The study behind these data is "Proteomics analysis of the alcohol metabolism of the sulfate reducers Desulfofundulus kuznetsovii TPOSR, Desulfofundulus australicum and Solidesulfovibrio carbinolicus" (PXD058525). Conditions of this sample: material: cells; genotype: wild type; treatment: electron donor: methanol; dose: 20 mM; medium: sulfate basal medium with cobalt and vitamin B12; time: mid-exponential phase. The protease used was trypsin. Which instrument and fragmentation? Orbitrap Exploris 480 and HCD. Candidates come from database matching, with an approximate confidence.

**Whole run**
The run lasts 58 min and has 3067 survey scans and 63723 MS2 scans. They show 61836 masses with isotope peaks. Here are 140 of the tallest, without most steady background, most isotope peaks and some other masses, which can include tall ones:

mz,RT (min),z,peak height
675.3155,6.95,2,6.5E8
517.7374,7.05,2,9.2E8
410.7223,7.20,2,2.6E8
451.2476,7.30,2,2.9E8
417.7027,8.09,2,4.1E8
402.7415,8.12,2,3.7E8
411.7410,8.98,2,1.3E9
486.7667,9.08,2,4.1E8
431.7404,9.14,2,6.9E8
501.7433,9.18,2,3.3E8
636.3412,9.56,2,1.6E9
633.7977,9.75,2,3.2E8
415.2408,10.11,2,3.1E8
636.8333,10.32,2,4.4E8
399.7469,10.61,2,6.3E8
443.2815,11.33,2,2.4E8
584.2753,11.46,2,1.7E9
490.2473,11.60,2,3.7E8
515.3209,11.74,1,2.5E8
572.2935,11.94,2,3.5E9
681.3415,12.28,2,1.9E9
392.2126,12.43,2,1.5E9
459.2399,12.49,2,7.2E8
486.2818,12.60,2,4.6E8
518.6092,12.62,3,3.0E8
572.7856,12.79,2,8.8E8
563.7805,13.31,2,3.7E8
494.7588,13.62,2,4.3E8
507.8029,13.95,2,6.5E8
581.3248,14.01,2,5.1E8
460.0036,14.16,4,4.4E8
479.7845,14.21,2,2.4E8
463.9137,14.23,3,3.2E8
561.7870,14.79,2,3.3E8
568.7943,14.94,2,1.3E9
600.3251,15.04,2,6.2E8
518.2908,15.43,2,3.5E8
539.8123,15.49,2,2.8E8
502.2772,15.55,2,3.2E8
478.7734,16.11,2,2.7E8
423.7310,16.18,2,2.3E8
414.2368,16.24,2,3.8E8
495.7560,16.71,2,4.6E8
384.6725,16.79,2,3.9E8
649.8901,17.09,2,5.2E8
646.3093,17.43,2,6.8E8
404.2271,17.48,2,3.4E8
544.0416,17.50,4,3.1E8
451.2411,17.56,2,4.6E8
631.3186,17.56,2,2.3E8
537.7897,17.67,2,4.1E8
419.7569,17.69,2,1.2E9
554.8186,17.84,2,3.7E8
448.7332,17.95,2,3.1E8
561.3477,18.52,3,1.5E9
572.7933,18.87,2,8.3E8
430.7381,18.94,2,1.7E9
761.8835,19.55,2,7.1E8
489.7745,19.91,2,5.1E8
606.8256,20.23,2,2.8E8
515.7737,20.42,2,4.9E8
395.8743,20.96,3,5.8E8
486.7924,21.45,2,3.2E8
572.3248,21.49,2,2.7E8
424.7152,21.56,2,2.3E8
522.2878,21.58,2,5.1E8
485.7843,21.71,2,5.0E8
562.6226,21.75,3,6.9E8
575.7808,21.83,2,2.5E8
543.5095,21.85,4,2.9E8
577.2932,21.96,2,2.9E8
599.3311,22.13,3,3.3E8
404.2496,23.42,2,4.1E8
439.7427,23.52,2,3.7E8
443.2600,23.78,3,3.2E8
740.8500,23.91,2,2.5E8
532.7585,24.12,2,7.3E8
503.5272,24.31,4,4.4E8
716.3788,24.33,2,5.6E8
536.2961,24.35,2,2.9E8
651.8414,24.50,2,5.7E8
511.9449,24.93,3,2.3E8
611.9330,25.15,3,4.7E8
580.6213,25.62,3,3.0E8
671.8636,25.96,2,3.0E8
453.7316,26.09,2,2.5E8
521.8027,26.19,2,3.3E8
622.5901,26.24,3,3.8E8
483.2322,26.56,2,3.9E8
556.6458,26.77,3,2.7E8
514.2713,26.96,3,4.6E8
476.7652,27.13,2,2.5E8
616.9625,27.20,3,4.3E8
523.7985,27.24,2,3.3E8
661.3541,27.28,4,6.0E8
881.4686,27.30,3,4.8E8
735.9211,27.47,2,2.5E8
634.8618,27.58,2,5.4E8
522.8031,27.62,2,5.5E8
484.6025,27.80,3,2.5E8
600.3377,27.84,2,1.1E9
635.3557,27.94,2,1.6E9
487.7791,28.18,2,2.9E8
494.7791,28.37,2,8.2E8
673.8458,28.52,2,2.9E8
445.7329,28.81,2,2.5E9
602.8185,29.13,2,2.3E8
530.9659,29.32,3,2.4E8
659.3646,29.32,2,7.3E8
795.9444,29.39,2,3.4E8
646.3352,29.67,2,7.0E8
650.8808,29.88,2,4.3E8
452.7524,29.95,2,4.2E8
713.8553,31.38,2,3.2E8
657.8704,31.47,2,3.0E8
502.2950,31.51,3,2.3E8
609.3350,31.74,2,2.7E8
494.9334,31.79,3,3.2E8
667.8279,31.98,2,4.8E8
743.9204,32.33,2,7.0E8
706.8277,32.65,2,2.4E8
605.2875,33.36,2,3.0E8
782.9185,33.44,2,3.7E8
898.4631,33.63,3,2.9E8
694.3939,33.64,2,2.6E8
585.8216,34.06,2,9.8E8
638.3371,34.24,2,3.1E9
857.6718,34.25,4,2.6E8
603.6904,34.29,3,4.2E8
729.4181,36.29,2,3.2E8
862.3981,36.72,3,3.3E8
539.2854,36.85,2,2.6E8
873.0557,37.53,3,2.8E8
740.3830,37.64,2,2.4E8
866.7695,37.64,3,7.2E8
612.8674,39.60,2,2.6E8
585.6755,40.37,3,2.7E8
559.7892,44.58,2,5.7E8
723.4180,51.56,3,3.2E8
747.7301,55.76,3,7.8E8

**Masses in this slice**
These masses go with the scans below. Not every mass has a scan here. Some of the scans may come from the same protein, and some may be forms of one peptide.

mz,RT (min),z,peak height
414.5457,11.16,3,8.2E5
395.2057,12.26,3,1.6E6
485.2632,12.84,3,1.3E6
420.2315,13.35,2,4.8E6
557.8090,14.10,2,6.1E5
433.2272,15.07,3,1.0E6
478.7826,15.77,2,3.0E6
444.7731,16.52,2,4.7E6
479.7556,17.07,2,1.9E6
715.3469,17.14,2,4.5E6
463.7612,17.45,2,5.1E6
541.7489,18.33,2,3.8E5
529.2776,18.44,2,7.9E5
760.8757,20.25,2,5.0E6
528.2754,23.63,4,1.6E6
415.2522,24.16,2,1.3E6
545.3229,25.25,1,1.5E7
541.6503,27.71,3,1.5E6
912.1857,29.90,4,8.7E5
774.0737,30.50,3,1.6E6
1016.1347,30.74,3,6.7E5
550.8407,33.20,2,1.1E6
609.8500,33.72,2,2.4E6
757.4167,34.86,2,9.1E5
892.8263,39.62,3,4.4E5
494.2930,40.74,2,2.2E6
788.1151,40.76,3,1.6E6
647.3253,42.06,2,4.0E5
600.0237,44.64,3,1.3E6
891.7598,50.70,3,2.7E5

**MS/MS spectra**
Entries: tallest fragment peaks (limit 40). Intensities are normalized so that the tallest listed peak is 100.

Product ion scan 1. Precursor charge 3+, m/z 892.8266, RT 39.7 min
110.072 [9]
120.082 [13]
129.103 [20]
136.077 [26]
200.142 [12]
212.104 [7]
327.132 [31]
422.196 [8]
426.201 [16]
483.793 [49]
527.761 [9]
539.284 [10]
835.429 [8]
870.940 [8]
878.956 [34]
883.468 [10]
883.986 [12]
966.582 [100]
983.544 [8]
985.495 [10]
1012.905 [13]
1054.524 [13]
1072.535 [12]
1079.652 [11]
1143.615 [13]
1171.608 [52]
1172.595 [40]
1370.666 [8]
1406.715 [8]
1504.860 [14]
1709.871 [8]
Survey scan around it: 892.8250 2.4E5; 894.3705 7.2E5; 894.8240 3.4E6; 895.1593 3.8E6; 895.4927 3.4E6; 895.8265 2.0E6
Peaks accounted for: int(PGG) (212.104); int(PGGD) (327.132); int(PGGDV) (426.201); y10²⁺ (483.793); b9-H2O²⁺ (527.761); int(PGGDVL) (539.284); y10 (966.582); b8 (985.495); b9-H2O (1054.524); b9 (1072.535); y11 (1079.652); a10 (1143.615); b10 (1171.608); y16 (1504.860); b16 (1709.871)
First choice: EIRDQETLSVPGGDVLPPALAGLTAR at M+1 - 60%; another sequence or form - 40%
From: maltose alpha-D-glucosyltransferase (treS, A0A4P6HHD8, Solidesulfovibrio carbinolicus), if the peptide is right

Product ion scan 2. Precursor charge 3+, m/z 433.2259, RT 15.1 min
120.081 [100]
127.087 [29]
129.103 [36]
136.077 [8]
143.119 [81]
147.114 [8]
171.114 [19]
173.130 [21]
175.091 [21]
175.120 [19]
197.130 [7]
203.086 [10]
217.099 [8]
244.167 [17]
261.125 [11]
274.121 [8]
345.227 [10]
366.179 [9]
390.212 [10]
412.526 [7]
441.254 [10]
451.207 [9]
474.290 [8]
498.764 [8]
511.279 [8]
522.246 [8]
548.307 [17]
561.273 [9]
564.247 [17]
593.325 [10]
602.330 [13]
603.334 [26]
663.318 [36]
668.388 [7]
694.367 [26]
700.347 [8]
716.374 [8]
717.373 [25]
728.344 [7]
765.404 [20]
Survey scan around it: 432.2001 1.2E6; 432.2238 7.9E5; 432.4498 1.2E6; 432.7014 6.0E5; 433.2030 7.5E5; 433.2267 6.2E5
Peaks accounted for: imm. F (120.081); y1-H2O (129.103); a2 (143.119); y1 (147.114); b2 (171.114); y2 (244.167); y7 (694.367); y8 (765.404)
First choice: GIAGSFAGQGHAPK - 90%
From: maltose alpha-D-glucosyltransferase (treS, A0A4P6HHD8, Solidesulfovibrio carbinolicus)

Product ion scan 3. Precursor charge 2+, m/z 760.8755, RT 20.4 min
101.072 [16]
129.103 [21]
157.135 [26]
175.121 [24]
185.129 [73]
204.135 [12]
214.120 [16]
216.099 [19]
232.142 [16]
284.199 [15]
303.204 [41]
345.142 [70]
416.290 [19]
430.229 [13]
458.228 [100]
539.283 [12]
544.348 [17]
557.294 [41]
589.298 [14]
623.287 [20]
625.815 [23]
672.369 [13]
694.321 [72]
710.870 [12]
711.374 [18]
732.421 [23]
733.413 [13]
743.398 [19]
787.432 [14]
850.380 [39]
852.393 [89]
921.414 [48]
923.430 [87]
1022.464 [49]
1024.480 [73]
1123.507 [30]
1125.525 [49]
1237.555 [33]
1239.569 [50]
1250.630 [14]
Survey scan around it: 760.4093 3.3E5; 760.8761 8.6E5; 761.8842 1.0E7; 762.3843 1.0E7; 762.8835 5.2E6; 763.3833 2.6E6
Peaks accounted for: none made
First choice: not identified

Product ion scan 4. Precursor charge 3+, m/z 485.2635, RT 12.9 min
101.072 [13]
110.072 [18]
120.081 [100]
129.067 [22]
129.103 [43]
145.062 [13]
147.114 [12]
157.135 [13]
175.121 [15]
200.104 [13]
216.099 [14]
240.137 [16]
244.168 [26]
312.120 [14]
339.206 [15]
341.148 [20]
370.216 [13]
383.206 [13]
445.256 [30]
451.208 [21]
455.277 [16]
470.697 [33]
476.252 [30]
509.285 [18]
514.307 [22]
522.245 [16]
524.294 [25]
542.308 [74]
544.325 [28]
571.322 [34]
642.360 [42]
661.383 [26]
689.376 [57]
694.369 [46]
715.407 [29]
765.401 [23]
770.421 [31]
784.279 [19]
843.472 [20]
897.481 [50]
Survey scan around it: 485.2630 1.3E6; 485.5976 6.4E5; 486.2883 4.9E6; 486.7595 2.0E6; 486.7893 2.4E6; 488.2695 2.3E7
Relative to scan 2, the neutral mass is about 156.11 Da heavier. Shared peaks include that scan's y1, y2, y7 and y8.
Peaks accounted for: imm. Q (101.072); imm. H (110.072); imm. F (120.081); y1-H2O (129.103); y1 (147.114); int(AGS) (216.099); y2 (244.168); y8²⁺ (383.206); b5 (455.277); y5 (509.285); b6-H2O (524.294); b6 (542.308); a7 (661.383); b7 (689.376); y7 (694.369); y8 (765.401)
First choice: RGIAGSFAGQGHAPK - 99%
From: maltose alpha-D-glucosyltransferase (treS, A0A4P6HHD8, Solidesulfovibrio carbinolicus)

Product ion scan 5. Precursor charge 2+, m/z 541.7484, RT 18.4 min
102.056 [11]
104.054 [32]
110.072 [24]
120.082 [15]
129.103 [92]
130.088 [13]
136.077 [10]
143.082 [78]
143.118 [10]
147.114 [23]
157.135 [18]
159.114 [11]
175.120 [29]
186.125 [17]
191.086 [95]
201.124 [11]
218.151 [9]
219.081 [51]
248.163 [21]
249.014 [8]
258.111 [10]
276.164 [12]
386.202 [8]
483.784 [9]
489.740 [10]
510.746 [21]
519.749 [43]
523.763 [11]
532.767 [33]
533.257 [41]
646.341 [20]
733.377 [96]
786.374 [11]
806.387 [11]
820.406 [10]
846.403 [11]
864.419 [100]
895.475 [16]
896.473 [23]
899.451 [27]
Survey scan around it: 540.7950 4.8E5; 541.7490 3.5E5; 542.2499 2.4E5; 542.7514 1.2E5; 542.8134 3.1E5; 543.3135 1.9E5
Peaks accounted for: imm. E (102.056); imm. M (104.054); y1-H2O (129.103); y1-NH3 (130.088); y1 (147.114); a2 (191.086); int(SI) (201.124); b2 (219.081); int(EQ) (258.111); y3-H2O (386.202); y4 (533.257); y5 (646.341); y6 (733.377); y7-H2O (846.403); y7 (864.419)
First choice: SMMSIEQEK - 95%
From: AMP-binding protein (C3Y92_09035, A0A4P6HJQ8, Solidesulfovibrio carbinolicus)

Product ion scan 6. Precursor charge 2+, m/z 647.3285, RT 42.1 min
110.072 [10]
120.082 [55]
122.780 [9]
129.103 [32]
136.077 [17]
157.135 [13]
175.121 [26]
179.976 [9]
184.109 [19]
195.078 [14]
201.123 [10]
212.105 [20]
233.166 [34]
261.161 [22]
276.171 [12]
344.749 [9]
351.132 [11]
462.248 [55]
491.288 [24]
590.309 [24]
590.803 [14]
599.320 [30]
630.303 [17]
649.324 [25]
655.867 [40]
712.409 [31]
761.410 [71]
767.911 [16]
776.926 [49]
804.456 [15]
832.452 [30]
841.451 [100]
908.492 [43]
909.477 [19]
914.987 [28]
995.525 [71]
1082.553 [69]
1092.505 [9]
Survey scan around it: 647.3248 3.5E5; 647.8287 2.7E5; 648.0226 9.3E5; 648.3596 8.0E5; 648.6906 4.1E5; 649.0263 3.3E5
Peaks accounted for: imm. F (120.082); y1 (175.121); a2 (184.109); b2-NH3 (195.078); b2 (212.105); int(FL-CO) (233.166); int(FL) (261.161); y2 (276.171); y3 (462.248); y9²⁺ (590.309); y4-H2O (630.303); y5 (761.410); y6 (908.492); y7 (995.525); y8 (1082.553)
First choice: NPSSFLWWTR - 99%
From: maltose alpha-D-glucosyltransferase (treS, A0A4P6HHD8, Solidesulfovibrio carbinolicus)

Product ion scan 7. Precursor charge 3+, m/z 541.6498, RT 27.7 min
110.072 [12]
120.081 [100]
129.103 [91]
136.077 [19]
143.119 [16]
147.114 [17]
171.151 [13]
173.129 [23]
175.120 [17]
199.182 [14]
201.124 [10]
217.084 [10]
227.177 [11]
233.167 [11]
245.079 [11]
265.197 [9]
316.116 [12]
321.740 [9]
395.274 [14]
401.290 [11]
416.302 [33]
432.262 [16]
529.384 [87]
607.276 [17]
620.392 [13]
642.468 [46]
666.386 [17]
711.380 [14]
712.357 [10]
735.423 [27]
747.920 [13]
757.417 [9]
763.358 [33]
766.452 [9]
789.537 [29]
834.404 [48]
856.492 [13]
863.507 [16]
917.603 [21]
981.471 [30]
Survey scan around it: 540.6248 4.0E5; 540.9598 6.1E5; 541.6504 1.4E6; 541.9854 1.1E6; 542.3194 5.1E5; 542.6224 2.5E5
Peaks accounted for: imm. F (120.081); y1-H2O (129.103); imm. Y (136.077); y1 (147.114); int(II-CO) (199.182); int(II) (227.177); y4²⁺ (265.197); int(GEE) (316.116); y5²⁺ (321.740); y6²⁺ (395.274); y3 (416.302); y4 (529.384); b5 (607.276); y5 (642.468); y12²⁺ (666.386); y13²⁺ (747.920); b7 (763.358); y6 (789.537); b8 (834.404); y8 (917.603); b9 (981.471)
First choice: KYGEEVGAFIILRK - 99%
From: AMP-binding protein (C3Y92_09035, A0A4P6HJQ8, Solidesulfovibrio carbinolicus)

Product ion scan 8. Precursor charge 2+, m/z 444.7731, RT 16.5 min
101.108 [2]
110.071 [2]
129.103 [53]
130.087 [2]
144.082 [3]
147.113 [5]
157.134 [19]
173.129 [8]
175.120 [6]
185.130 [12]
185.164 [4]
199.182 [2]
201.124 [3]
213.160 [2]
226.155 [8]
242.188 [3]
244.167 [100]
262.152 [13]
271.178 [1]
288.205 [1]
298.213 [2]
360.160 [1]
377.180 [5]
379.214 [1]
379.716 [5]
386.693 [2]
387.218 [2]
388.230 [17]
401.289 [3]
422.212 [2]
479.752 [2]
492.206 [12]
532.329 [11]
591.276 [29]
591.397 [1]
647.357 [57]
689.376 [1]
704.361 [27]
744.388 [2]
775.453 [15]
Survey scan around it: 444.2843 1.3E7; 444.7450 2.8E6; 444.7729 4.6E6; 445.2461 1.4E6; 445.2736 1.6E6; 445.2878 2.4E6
Peaks accounted for: imm. K (101.108); y1 (175.120); b2 (242.188); y2-NH3 (271.178); y2 (288.205); int(DMI) (360.160); y6-NH3²⁺ (379.716); y6²⁺ (388.230); y3 (401.289); y4 (532.329); y5 (647.357); y6 (775.453)
First choice: IKDMIIR - 90%; LKDMIIR - 5%
I/L variants: identical fragment masses.
From: AMP-binding protein (C3Y92_09035, A0A4P6HJQ8, Solidesulfovibrio carbinolicus)

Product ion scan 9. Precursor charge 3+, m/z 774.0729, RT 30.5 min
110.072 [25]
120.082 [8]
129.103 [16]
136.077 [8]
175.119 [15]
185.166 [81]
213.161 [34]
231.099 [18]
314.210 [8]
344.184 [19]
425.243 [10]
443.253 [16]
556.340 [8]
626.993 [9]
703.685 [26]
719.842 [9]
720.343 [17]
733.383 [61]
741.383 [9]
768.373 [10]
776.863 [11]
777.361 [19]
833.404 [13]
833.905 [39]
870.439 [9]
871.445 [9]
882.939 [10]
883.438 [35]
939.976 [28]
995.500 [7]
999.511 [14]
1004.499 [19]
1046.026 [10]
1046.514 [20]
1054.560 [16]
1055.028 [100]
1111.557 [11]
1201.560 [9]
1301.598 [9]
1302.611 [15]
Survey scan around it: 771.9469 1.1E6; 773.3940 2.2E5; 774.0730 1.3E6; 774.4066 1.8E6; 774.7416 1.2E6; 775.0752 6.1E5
Peaks accounted for: imm. H (110.072); imm. F (120.082); y1 (175.119); a2 (185.166); b2 (213.161); int(TE) (231.099); b3 (314.210); int(ITE) (344.184); b4-H2O (425.243); b4 (443.253); b5 (556.340); y11²⁺ (719.842); y5 (733.383); y12²⁺ (776.863); y12²⁺ isotope (777.361); y13²⁺ (833.404); y6 (870.439); y6 isotope (871.445); y14²⁺ (882.939); y16-NH3²⁺ (995.500); y10 (1301.598)
First choice: VITELVLNHTSDQHPWFQR - 99%
From: maltose alpha-D-glucosyltransferase (treS, A0A4P6HHD8, Solidesulfovibrio carbinolicus)

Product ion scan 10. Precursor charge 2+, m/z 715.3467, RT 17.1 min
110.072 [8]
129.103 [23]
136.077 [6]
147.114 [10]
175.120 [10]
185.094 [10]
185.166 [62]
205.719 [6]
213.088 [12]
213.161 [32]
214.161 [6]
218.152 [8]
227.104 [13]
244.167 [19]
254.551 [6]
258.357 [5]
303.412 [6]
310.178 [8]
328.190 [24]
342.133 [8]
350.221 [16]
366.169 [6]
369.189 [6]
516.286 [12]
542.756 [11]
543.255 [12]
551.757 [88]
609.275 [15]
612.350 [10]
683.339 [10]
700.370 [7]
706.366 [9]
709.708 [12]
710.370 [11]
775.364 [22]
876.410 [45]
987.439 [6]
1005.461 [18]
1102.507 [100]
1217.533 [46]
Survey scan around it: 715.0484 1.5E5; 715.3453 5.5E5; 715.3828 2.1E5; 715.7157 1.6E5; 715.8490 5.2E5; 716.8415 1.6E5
Peaks accounted for: y1 (175.120); int(DP-CO) (185.094); a2 (185.166); int(DP) (213.088); b2 (213.161); int(PE) (227.104); b3-H2O (310.178); b3 (328.190); int(DPE) (342.133); y9-H2O²⁺ (542.756); y9-H2O²⁺ isotope (543.255); y9²⁺ (551.757); y10²⁺ (609.275); y6 (775.364); y7 (876.410); y8-H2O (987.439); y8 (1005.461); y9 (1102.507); y10 (1217.533)
First choice: VLDPETNEEVER - 99%
From: AMP-binding protein (C3Y92_09035, A0A4P6HJQ8, Solidesulfovibrio carbinolicus)

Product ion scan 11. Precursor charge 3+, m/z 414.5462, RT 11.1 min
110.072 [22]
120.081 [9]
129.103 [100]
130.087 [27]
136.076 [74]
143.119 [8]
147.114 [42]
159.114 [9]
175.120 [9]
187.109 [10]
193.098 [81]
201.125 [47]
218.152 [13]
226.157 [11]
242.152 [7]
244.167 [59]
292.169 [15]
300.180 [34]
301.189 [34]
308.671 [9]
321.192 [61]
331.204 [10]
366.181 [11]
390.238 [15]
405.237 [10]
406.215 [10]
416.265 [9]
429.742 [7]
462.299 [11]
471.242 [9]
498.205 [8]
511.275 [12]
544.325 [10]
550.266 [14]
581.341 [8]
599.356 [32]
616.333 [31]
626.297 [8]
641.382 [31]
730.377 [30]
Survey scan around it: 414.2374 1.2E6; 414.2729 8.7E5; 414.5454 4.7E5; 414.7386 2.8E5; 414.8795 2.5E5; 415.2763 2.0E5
Peaks accounted for: y1-H2O (129.103); y1-NH3 (130.087); imm. Y (136.076); y1 (147.114); y4-NH3²⁺ (187.109); a2 (193.098); y2-NH3 (201.125); y2 (218.152); int(YK) (292.169); y3-H2O (301.189); y6²⁺ (308.671); y4 (390.238); y8²⁺ (429.742); y9²⁺ (511.275); y6 (616.333); b5 (626.297); y7 (730.377)
First choice: GYYKNPEATAK - 99%
From: AMP-binding protein (C3Y92_09035, A0A4P6HJQ8, Solidesulfovibrio carbinolicus)

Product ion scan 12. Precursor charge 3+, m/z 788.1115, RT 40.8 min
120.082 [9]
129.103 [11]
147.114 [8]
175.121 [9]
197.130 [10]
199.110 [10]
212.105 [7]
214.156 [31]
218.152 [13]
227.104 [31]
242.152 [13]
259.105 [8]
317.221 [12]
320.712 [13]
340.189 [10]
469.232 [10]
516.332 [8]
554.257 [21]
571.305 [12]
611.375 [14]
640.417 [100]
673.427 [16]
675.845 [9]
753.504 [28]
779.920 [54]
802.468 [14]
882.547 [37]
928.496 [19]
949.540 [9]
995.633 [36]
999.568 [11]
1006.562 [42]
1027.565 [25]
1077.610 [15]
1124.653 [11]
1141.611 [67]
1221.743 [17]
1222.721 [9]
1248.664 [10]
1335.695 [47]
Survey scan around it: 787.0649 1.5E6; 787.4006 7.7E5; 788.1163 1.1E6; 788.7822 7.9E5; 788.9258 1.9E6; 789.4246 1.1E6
Peaks accounted for: imm. F (120.082); y1 (175.121); int(PE-CO) (199.110); int(NP) (212.105); int(PE) (227.104); y6²⁺ (320.712); int(PEL) (340.189); int(PELE) (469.232); b4 (516.332); b10²⁺ (571.305); y11²⁺ (611.375); y6 (640.417); b12-NH3²⁺ (675.845); y7 (753.504); y8 (882.547); b8 (928.496); y9 (995.633); a9 (999.568); b9 (1027.565); b10 (1141.611); y11 (1221.743)
First choice: VFLRPEEGVNPELELPLALAR - 99%
From: maltose alpha-D-glucosyltransferase (treS, A0A4P6HHD8, Solidesulfovibrio carbinolicus)
Probably co-isolated: QISGNAGFEGSIVVAK (2+), giving y1 (147.114); y2 (218.152); b2 (242.152); y3 (317.221); y7 (673.427); y8 (802.468); y9 (949.540); y10 (1006.562); y13 (1248.664); y14 (1335.695)

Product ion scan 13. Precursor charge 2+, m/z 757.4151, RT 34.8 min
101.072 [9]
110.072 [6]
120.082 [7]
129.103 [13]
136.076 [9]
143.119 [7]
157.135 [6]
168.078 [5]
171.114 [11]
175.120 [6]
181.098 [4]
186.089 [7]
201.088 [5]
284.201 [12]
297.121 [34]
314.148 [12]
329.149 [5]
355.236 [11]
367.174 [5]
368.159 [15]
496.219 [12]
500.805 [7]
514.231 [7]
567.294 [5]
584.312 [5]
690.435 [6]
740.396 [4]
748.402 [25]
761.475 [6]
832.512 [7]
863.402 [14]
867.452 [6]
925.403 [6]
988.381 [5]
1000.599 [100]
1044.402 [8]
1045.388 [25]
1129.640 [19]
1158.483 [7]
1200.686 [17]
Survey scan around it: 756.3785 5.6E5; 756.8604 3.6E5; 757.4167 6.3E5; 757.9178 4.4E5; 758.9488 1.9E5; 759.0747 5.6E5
Peaks accounted for: a1 (101.072); imm. F (120.082); b2-H2O (168.078); y1 (175.120); b2 (186.089); int(AE) (201.088); b3-NH3 (297.121); b3 (314.148); int(QAE) (329.149); b4-H2O (367.174); b4-NH3 (368.159); b5-H2O (496.219); y10²⁺ (500.805); b5 (514.231); y6 (690.435); y7 (761.475); y8 (832.512); y10 (1000.599); y11 (1129.640); y12 (1200.686)
First choice: QGQAEPAAAFLLAAR - 99%
From: maltose alpha-D-glucosyltransferase (treS, A0A4P6HHD8, Solidesulfovibrio carbinolicus)

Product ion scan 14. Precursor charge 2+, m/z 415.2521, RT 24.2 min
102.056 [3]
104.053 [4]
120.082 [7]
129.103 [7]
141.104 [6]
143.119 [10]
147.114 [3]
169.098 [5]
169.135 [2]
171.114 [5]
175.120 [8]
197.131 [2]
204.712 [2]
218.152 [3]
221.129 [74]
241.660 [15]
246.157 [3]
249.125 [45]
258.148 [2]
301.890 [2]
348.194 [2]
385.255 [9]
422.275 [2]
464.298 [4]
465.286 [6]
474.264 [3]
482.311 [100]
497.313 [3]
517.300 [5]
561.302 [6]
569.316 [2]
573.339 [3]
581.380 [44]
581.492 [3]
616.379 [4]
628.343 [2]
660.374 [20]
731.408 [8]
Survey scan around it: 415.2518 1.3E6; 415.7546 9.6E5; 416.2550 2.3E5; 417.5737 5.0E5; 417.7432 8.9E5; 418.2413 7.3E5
Peaks accounted for: imm. F (120.082); int(VP-CO) (169.135); y1 (175.120); int(VP) (197.131); a2 (221.129); y4²⁺ (241.660); b2 (249.125); b3 (348.194); y3 (385.255); y4-H2O (464.298); y4-NH3 (465.286); y4 (482.311); y5 (581.380)
First choice: TFVPPLR - 95%
From: AMP-binding protein (C3Y92_09035, A0A4P6HJQ8, Solidesulfovibrio carbinolicus)

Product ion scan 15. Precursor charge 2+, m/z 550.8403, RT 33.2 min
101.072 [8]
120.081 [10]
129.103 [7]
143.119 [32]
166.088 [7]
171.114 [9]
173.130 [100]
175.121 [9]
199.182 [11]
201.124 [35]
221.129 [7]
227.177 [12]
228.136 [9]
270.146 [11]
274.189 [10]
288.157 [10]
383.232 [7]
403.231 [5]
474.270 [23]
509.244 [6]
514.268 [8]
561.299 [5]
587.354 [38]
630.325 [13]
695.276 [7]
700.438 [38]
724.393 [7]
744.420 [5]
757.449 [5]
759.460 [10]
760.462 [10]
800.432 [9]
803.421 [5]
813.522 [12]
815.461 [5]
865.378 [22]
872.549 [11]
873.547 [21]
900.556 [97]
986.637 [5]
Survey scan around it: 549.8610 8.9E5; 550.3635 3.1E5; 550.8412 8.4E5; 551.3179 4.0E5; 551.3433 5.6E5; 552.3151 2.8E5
Peaks accounted for: a2 (173.130); y1 (175.121); int(LL-CO) (199.182); b2 (201.124); int(LL) (227.177); b3-H2O (270.146); y2 (274.189); b3 (288.157); b4-H2O (383.232); y3 (403.231); y4 (474.270); y5 (587.354); y6 (700.438); y7 (813.522); y8 (900.556)
First choice: TVSLLLAEVR - 99%
From: maltose alpha-D-glucosyltransferase (treS, A0A4P6HHD8, Solidesulfovibrio carbinolicus)

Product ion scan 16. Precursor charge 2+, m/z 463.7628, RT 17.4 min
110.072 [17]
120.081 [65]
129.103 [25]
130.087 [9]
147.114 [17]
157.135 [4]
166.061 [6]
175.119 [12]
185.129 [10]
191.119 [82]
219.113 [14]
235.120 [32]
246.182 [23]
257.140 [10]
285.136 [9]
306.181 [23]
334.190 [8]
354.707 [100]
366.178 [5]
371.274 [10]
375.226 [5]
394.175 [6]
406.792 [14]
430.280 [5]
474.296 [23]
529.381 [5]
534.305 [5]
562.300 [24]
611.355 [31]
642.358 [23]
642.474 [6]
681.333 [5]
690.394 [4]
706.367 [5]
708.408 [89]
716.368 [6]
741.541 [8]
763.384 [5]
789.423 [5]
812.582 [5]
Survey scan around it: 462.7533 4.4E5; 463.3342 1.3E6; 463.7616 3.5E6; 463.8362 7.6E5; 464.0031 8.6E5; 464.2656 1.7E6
Peaks accounted for: imm. H (110.072); imm. F (120.081); y1-H2O (129.103); y1-NH3 (130.087); y1 (147.114); a2 (191.119); b2 (219.113); int(PH) (235.120); y2 (246.182); y5²⁺ (306.181); int(PHV) (334.190); y6²⁺ (354.707); int(HVE) (366.178); y3 (375.226); y4 (474.296); int(PHVEV) (562.300); y5 (611.355); b6 (681.333); y6-H2O (690.394); y6 (708.408)
First choice: AFPHVEVK - 99%
From: AMP-binding protein (C3Y92_09035, A0A4P6HJQ8, Solidesulfovibrio carbinolicus)

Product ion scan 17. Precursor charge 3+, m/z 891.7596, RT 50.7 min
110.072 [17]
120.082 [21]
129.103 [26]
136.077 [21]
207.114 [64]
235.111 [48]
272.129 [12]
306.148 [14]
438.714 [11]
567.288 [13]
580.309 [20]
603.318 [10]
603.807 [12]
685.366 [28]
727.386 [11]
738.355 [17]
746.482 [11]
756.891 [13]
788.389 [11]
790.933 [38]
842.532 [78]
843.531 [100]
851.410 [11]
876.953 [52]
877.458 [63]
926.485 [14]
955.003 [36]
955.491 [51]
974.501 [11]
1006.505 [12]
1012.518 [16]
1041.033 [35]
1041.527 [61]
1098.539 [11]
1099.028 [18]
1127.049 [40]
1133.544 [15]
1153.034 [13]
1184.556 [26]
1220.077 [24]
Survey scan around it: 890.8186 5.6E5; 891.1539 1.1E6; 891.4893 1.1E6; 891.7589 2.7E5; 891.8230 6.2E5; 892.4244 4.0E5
Peaks accounted for: imm. F (120.082); imm. Y (136.077); a2 (207.114); b2 (235.111); b3 (306.148); y4 (580.309); y13²⁺ (790.933); y15²⁺ (876.953); y15²⁺ isotope (877.458); y16²⁺ (926.485); y17²⁺ (955.003); y18²⁺ (1012.518); y19²⁺ (1041.033); y19²⁺ isotope (1041.527); y20²⁺ (1098.539); y21²⁺ (1127.049); y22²⁺ (1184.556); y23²⁺ (1220.077)
First choice: SFADGDGDGVGDFAGLIDRLDYLER - 90%
From: maltose alpha-D-glucosyltransferase (treS, A0A4P6HHD8, Solidesulfovibrio carbinolicus)

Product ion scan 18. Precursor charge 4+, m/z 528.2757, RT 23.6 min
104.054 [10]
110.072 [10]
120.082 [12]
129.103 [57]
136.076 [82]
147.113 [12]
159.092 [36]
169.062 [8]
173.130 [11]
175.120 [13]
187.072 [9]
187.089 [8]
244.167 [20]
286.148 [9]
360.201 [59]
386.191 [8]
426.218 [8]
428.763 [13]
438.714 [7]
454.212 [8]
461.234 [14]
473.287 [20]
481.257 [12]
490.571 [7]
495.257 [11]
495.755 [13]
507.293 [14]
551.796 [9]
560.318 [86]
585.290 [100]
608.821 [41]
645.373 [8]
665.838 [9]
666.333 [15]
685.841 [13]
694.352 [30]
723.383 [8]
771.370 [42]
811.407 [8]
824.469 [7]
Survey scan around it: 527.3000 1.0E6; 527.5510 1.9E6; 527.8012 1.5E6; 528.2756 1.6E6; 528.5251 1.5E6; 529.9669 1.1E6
Peaks accounted for: imm. M (104.054); imm. H (110.072); a2 (129.103); imm. Y (136.076); y1 (175.120); y3 (360.201); b8²⁺ (438.714); y4 (473.287); b9²⁺ (495.257); b9²⁺ isotope (495.755); b10²⁺ (551.796); y5 (560.318); b11²⁺ (608.821); b12²⁺ (665.838); b12²⁺ isotope (666.333); b13-NH3²⁺ (685.841); b13²⁺ (694.352); y6 (723.383)
First choice: GVMLSHHNILNNGYSIGQR - 99%
From: AMP-binding protein (C3Y92_09035, A0A4P6HJQ8, Solidesulfovibrio carbinolicus)

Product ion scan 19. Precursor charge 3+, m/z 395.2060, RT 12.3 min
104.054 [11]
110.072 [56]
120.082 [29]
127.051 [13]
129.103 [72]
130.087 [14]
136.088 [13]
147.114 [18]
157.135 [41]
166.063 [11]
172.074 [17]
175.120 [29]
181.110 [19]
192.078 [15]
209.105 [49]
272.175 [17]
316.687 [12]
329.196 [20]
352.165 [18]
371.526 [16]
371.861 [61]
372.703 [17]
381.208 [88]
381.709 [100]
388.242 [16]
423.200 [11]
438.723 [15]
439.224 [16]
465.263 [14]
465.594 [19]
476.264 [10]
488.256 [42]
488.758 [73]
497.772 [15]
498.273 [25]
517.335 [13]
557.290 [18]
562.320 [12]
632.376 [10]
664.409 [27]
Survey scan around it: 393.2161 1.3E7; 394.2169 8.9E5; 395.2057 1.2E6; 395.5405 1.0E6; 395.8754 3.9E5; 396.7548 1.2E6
Peaks accounted for: imm. H (110.072); imm. F (120.082); y1 (175.120); a2 (181.110); b2 (209.105); y5²⁺ (316.687); y3 (329.196); int(HVD) (352.165); y9³⁺ (371.526); y6²⁺ (381.208); b4 (423.200); y7²⁺ (438.723); y7²⁺ isotope (439.224); y4 (476.264); y8²⁺ (488.256)
First choice: AHVDERFPGR - 99%
From: maltose alpha-D-glucosyltransferase (treS, A0A4P6HHD8, Solidesulfovibrio carbinolicus)

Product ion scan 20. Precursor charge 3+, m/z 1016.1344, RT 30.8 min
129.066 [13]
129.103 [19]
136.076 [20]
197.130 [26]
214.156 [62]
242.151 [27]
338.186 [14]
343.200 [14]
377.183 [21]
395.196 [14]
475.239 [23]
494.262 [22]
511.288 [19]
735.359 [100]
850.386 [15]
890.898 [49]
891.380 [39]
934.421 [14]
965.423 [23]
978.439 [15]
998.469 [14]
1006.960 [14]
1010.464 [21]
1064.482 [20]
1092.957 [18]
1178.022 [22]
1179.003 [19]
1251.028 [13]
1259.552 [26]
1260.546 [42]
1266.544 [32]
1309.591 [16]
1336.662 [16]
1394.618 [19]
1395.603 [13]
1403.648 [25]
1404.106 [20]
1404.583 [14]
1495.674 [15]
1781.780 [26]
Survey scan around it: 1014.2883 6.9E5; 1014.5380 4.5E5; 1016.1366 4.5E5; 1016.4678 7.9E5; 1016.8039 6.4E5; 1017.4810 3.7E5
Peaks accounted for: imm. Y (136.076); a2 (214.156); b2 (242.151); y2 (338.186); b3 (343.200); y3 (475.239); b5-H2O (511.288); y5 (735.359); y6 (850.386); y15²⁺ (890.898); y16²⁺ (934.421); y7 (965.423); parent-NH3³⁺ (1010.464); y8 (1064.482); y19²⁺ (1092.957); y21²⁺ (1178.022); y22-NH3²⁺ (1251.028); y22²⁺ (1259.552); y10 (1266.544); y11 (1394.618); b14-NH3 (1403.648); y12 (1495.674)
First choice: QITSVYGLTESSPGMTQSDVDDPYHYR - 99%
From: AMP-binding protein (C3Y92_09035, A0A4P6HJQ8, Solidesulfovibrio carbinolicus)

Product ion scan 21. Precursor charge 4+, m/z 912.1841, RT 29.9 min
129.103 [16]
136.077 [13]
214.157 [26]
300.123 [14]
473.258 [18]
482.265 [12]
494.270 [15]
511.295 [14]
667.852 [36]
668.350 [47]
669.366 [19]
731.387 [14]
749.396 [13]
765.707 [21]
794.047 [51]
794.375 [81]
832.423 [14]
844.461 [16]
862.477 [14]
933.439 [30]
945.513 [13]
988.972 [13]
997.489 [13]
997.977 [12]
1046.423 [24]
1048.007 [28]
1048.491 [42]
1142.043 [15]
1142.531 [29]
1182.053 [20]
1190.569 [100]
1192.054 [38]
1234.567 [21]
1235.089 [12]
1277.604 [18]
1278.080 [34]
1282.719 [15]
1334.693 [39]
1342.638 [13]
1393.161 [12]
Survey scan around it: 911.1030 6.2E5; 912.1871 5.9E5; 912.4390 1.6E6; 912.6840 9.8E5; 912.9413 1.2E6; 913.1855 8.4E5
Peaks accounted for: y1-H2O (129.103); imm. Y (136.077); a2 (214.157); b5-H2O (511.295); y11²⁺ (667.852); y11²⁺ isotope (668.350); b7-H2O (731.387); b7 (749.396); y21³⁺ (794.047); y21³⁺ isotope (794.375); y14²⁺ (832.423); b8-H2O (844.461); b8 (862.477); y16²⁺ (933.439); b9-H2O (945.513); y17-NH3²⁺ (988.972); y17²⁺ (997.489); y18²⁺ (1048.007); y20²⁺ (1142.043); y21-NH3²⁺ (1182.053); y21²⁺ (1190.569); y23²⁺ (1277.604); y11 (1334.693)
First choice: QITSVYGLTESSPGMTQSDVDDPYHYRVESVGK - 90%
From: AMP-binding protein (C3Y92_09035, A0A4P6HJQ8, Solidesulfovibrio carbinolicus)

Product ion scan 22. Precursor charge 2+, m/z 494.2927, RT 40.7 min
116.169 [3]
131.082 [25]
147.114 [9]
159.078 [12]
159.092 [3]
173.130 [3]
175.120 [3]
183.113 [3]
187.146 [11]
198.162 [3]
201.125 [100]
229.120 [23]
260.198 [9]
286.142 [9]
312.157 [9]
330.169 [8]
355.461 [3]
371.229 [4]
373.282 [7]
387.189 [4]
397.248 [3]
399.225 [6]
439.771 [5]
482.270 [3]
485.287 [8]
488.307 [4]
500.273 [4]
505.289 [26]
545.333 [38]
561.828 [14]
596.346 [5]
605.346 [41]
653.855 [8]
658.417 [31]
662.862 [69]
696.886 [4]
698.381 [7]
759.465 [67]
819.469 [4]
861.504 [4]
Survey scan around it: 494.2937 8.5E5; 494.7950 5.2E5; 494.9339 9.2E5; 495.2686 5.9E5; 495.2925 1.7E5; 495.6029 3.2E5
Peaks accounted for: y1 (147.114); a2 (201.125); b2 (229.120); y2 (260.198); int(LGD) (286.142); b3-H2O (312.157); b3 (330.169); y7-H2O²⁺ (371.229); y3 (373.282); int(TLGD) (387.189); int(LGDL) (399.225); parent-H2O²⁺ (485.287); y4 (488.307); b5 (500.273); y5 (545.333); y6 (658.417); y7 (759.465)
First choice: DLTLGDLLK - 99%
From: AMP-binding protein (C3Y92_09035, A0A4P6HJQ8, Solidesulfovibrio carbinolicus)

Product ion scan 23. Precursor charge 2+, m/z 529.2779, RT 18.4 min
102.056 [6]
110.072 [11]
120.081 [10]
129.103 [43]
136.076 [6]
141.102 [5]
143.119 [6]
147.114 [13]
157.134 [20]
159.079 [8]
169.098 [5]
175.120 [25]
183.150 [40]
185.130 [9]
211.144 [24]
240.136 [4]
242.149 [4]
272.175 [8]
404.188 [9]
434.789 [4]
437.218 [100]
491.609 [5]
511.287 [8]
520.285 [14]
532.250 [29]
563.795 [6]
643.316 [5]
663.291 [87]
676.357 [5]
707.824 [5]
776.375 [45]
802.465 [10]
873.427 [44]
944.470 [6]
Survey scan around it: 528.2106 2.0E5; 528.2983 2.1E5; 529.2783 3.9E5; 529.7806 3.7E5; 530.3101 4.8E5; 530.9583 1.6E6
Peaks accounted for: int(AP-CO) (141.102); a2 (157.134); int(AP) (169.098); y1 (175.120); int(PL-CO) (183.150); b2 (185.130); int(PL) (211.144); y3 (404.188); y7²⁺ (437.218); y4 (532.250); y5 (663.291); y6 (776.375); y7 (873.427); y8 (944.470)
First choice: LAPLMQNDR - 99%
From: maltose alpha-D-glucosyltransferase (treS, A0A4P6HHD8, Solidesulfovibrio carbinolicus)

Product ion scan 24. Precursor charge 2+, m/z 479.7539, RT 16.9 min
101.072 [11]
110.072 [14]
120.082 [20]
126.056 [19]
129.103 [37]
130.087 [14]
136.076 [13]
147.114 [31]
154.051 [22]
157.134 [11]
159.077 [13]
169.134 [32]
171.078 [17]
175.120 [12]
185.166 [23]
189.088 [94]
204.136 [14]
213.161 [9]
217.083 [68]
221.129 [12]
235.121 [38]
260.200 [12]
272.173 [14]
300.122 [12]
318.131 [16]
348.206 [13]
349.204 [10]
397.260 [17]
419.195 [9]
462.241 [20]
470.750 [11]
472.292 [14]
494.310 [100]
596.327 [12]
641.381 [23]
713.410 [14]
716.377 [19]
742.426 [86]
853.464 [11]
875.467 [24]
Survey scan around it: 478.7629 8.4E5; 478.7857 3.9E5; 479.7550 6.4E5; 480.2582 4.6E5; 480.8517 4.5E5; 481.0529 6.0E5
Peaks accounted for: imm. H (110.072); imm. F (120.082); y1-H2O (129.103); y1-NH3 (130.087); y1 (147.114); a2 (189.088); b2 (217.083); int(PH) (235.121); y2 (260.200); b3-H2O (300.122); b3 (318.131); int(PHL) (348.206); y3 (397.260); parent-H2O²⁺ (470.750); y4 (494.310); y5 (641.381); y6 (742.426); y7-H2O (853.464)
First choice: SETFPHLK - 99%
From: AMP-binding protein (C3Y92_09035, A0A4P6HJQ8, Solidesulfovibrio carbinolicus)

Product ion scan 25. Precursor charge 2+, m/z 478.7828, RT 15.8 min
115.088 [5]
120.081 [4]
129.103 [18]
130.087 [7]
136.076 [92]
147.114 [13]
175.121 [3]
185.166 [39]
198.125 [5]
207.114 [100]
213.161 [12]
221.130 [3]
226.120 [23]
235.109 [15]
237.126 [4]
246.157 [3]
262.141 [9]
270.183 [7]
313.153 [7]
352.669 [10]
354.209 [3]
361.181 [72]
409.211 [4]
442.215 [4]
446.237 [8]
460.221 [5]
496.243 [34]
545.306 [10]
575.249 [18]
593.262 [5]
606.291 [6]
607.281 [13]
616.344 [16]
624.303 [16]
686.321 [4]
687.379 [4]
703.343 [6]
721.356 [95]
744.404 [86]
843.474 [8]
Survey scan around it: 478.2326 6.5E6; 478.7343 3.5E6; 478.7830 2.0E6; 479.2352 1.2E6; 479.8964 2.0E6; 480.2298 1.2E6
Peaks accounted for: y1 (175.121); a2 (185.166); b2 (213.161); y2 (246.157); b3 (270.183); y4 (446.237); y5 (545.306); y6 (616.344); y7 (687.379); y8 (744.404); y9 (843.474)
First choice: LVGAAVAEAR - 99%
From: maltose alpha-D-glucosyltransferase (treS, A0A4P6HHD8, Solidesulfovibrio carbinolicus)
Probably co-isolated: AYPQSFDK (2+), giving y1 (147.114); b2 (235.109); y2 (262.141); y3 (409.211); b4 (460.221); y4 (496.243); y5 (624.303); y6 (721.356)

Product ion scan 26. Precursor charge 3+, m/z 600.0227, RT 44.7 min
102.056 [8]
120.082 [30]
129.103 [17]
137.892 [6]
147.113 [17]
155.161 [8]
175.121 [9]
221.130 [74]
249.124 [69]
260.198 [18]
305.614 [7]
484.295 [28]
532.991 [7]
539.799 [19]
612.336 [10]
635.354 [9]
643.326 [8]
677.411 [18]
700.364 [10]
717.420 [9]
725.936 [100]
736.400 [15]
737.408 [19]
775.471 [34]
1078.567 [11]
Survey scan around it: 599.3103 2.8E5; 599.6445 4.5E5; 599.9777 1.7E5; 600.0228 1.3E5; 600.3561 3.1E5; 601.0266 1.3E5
Peaks accounted for: imm. F (120.082); y1-H2O (129.103); y1 (147.113); a2 (221.130); b2 (249.124); y2 (260.198); y13³⁺ (484.295); y12²⁺ (677.411); y13-NH3²⁺ (717.420); y13²⁺ (725.936); y14²⁺ (775.471)
First choice: TFVPPLRDLTLGDLLK - 90%
From: AMP-binding protein (C3Y92_09035, A0A4P6HJQ8, Solidesulfovibrio carbinolicus)

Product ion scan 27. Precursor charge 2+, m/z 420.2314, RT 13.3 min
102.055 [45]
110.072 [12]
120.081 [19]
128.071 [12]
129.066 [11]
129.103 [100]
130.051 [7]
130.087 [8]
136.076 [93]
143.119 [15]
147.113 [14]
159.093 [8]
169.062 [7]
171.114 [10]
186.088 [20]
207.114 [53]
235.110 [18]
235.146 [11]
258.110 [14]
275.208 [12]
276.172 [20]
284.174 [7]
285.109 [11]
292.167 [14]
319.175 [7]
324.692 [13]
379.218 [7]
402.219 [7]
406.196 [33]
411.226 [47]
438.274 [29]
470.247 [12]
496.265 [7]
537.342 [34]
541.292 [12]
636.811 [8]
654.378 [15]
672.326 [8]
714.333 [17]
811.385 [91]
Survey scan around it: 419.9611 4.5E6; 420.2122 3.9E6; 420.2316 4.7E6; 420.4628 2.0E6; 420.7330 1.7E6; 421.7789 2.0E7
Peaks accounted for: imm. H (110.072); y1-H2O (129.103); y1-NH3 (130.087); y1 (147.113); imm. W (159.093); b2-NH3 (169.062); b2 (186.088); y2 (284.174); y5-NH3²⁺ (319.175); parent-H2O²⁺ (411.226); y3 (470.247); y4 (541.292); y5 (654.378)
First choice: GQIAWHK - 99%
From: AMP-binding protein (C3Y92_09035, A0A4P6HJQ8, Solidesulfovibrio carbinolicus)

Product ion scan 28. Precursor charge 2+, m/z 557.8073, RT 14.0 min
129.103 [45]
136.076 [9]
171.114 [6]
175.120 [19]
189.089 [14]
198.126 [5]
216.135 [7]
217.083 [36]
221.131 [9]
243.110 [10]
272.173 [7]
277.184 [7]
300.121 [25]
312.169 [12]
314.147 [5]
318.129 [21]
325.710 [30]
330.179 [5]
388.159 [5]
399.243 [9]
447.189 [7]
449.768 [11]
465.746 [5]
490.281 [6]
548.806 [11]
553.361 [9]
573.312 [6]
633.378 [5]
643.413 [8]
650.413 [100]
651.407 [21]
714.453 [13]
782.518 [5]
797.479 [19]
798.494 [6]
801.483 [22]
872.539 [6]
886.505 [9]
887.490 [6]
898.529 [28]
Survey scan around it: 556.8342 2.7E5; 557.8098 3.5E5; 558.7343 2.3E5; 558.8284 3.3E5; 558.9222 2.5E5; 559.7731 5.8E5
Compared with scan 24, this peptide measures about 156.11 Da heavier. The peaks in common include scan 24's b2 and b3. Moved by the same mass: scan 24's y3 to 553.361 (y4 here), y4 to 650.413 (y5 here), y5 to 797.479 (y6 here), y6 to 898.529 (y7 here).
Peaks accounted for: y1 (175.120); a2 (189.089); b2 (217.083); y4²⁺ (277.184); b3-H2O (300.121); b3 (318.129); y5²⁺ (325.710); y6²⁺ (399.243); b4-H2O (447.189); y7²⁺ (449.768); parent-H2O²⁺ (548.806); y4 (553.361); y5-NH3 (633.378); y5 (650.413); y6 (797.479); y7 (898.529)
First choice: SETFPHLKR - 99%
From: AMP-binding protein (C3Y92_09035, A0A4P6HJQ8, Solidesulfovibrio carbinolicus)

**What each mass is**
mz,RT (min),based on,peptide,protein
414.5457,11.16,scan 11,GYYKNPEATAK,AMP-binding protein (A0A4P6HJQ8)
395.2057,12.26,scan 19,AHVDERFPGR,treS
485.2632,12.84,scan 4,RGIAGSFAGQGHAPK,treS
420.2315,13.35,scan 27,GQIAWHK,AMP-binding protein (A0A4P6HJQ8)
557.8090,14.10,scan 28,SETFPHLKR,AMP-binding protein (A0A4P6HJQ8)
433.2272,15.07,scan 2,GIAGSFAGQGHAPK,treS
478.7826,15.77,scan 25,LVGAAVAEAR,treS
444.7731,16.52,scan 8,IKDMIIR,AMP-binding protein (A0A4P6HJQ8)
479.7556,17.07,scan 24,SETFPHLK,AMP-binding protein (A0A4P6HJQ8)
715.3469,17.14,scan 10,VLDPETNEEVER,AMP-binding protein (A0A4P6HJQ8)
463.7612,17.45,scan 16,AFPHVEVK,AMP-binding protein (A0A4P6HJQ8)
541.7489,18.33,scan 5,SMMSIEQEK,AMP-binding protein (A0A4P6HJQ8)
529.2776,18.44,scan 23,LAPLMQNDR,treS
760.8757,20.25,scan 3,unlabelled,-
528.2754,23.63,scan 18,GVMLSHHNILNNGYSIGQR,AMP-binding protein (A0A4P6HJQ8)
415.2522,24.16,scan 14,TFVPPLR,AMP-binding protein (A0A4P6HJQ8)
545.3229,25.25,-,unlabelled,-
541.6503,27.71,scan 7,KYGEEVGAFIILRK,AMP-binding protein (A0A4P6HJQ8)
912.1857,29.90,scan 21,QITSVYGLTESSPGMTQSDVDDPYHYRVESVGK,AMP-binding protein (A0A4P6HJQ8)
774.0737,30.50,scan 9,VITELVLNHTSDQHPWFQR,treS
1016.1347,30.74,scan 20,QITSVYGLTESSPGMTQSDVDDPYHYR,AMP-binding protein (A0A4P6HJQ8)
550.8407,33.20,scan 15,TVSLLLAEVR,treS
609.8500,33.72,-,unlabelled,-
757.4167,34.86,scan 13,QGQAEPAAAFLLAAR,treS
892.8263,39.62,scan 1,EIRDQETLSVPGGDVLPPALAGLTAR at M+1 (uncertain),"treS, if the peptide is right"
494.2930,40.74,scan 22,DLTLGDLLK,AMP-binding protein (A0A4P6HJQ8)
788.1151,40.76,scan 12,VFLRPEEGVNPELELPLALAR,treS
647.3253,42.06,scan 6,NPSSFLWWTR,treS
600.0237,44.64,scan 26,TFVPPLRDLTLGDLLK,AMP-binding protein (A0A4P6HJQ8)
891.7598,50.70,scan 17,SFADGDGDGVGDFAGLIDRLDYLER,treS

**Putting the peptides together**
- Scans 2, 4, 6, 9, 12, 13, 15, 17, 19, 23 and 25: 11 peptides of maltose alpha-D-glucosyltransferase (treS, A0A4P6HHD8, Solidesulfovibrio carbinolicus). These scans cover residues 15-39, 92-110, 226-235, 341-349, 433-442, 587-596, 609-633, 686-700 and 734-754 of its 1067 residues. Scan 1 may belong here too.
- Scans 5, 7, 8, 10, 11, 14, 16, 18, 20, 21, 22, 24, 26, 27 and 28: 15 peptides of AMP-binding protein (C3Y92_09035, A0A4P6HJQ8, Solidesulfovibrio carbinolicus). These scans cover residues 2-17, 145-153, 210-228, 274-282, 336-388, 404-414, 442-448, 480-493 and 508-514 of its 551 residues.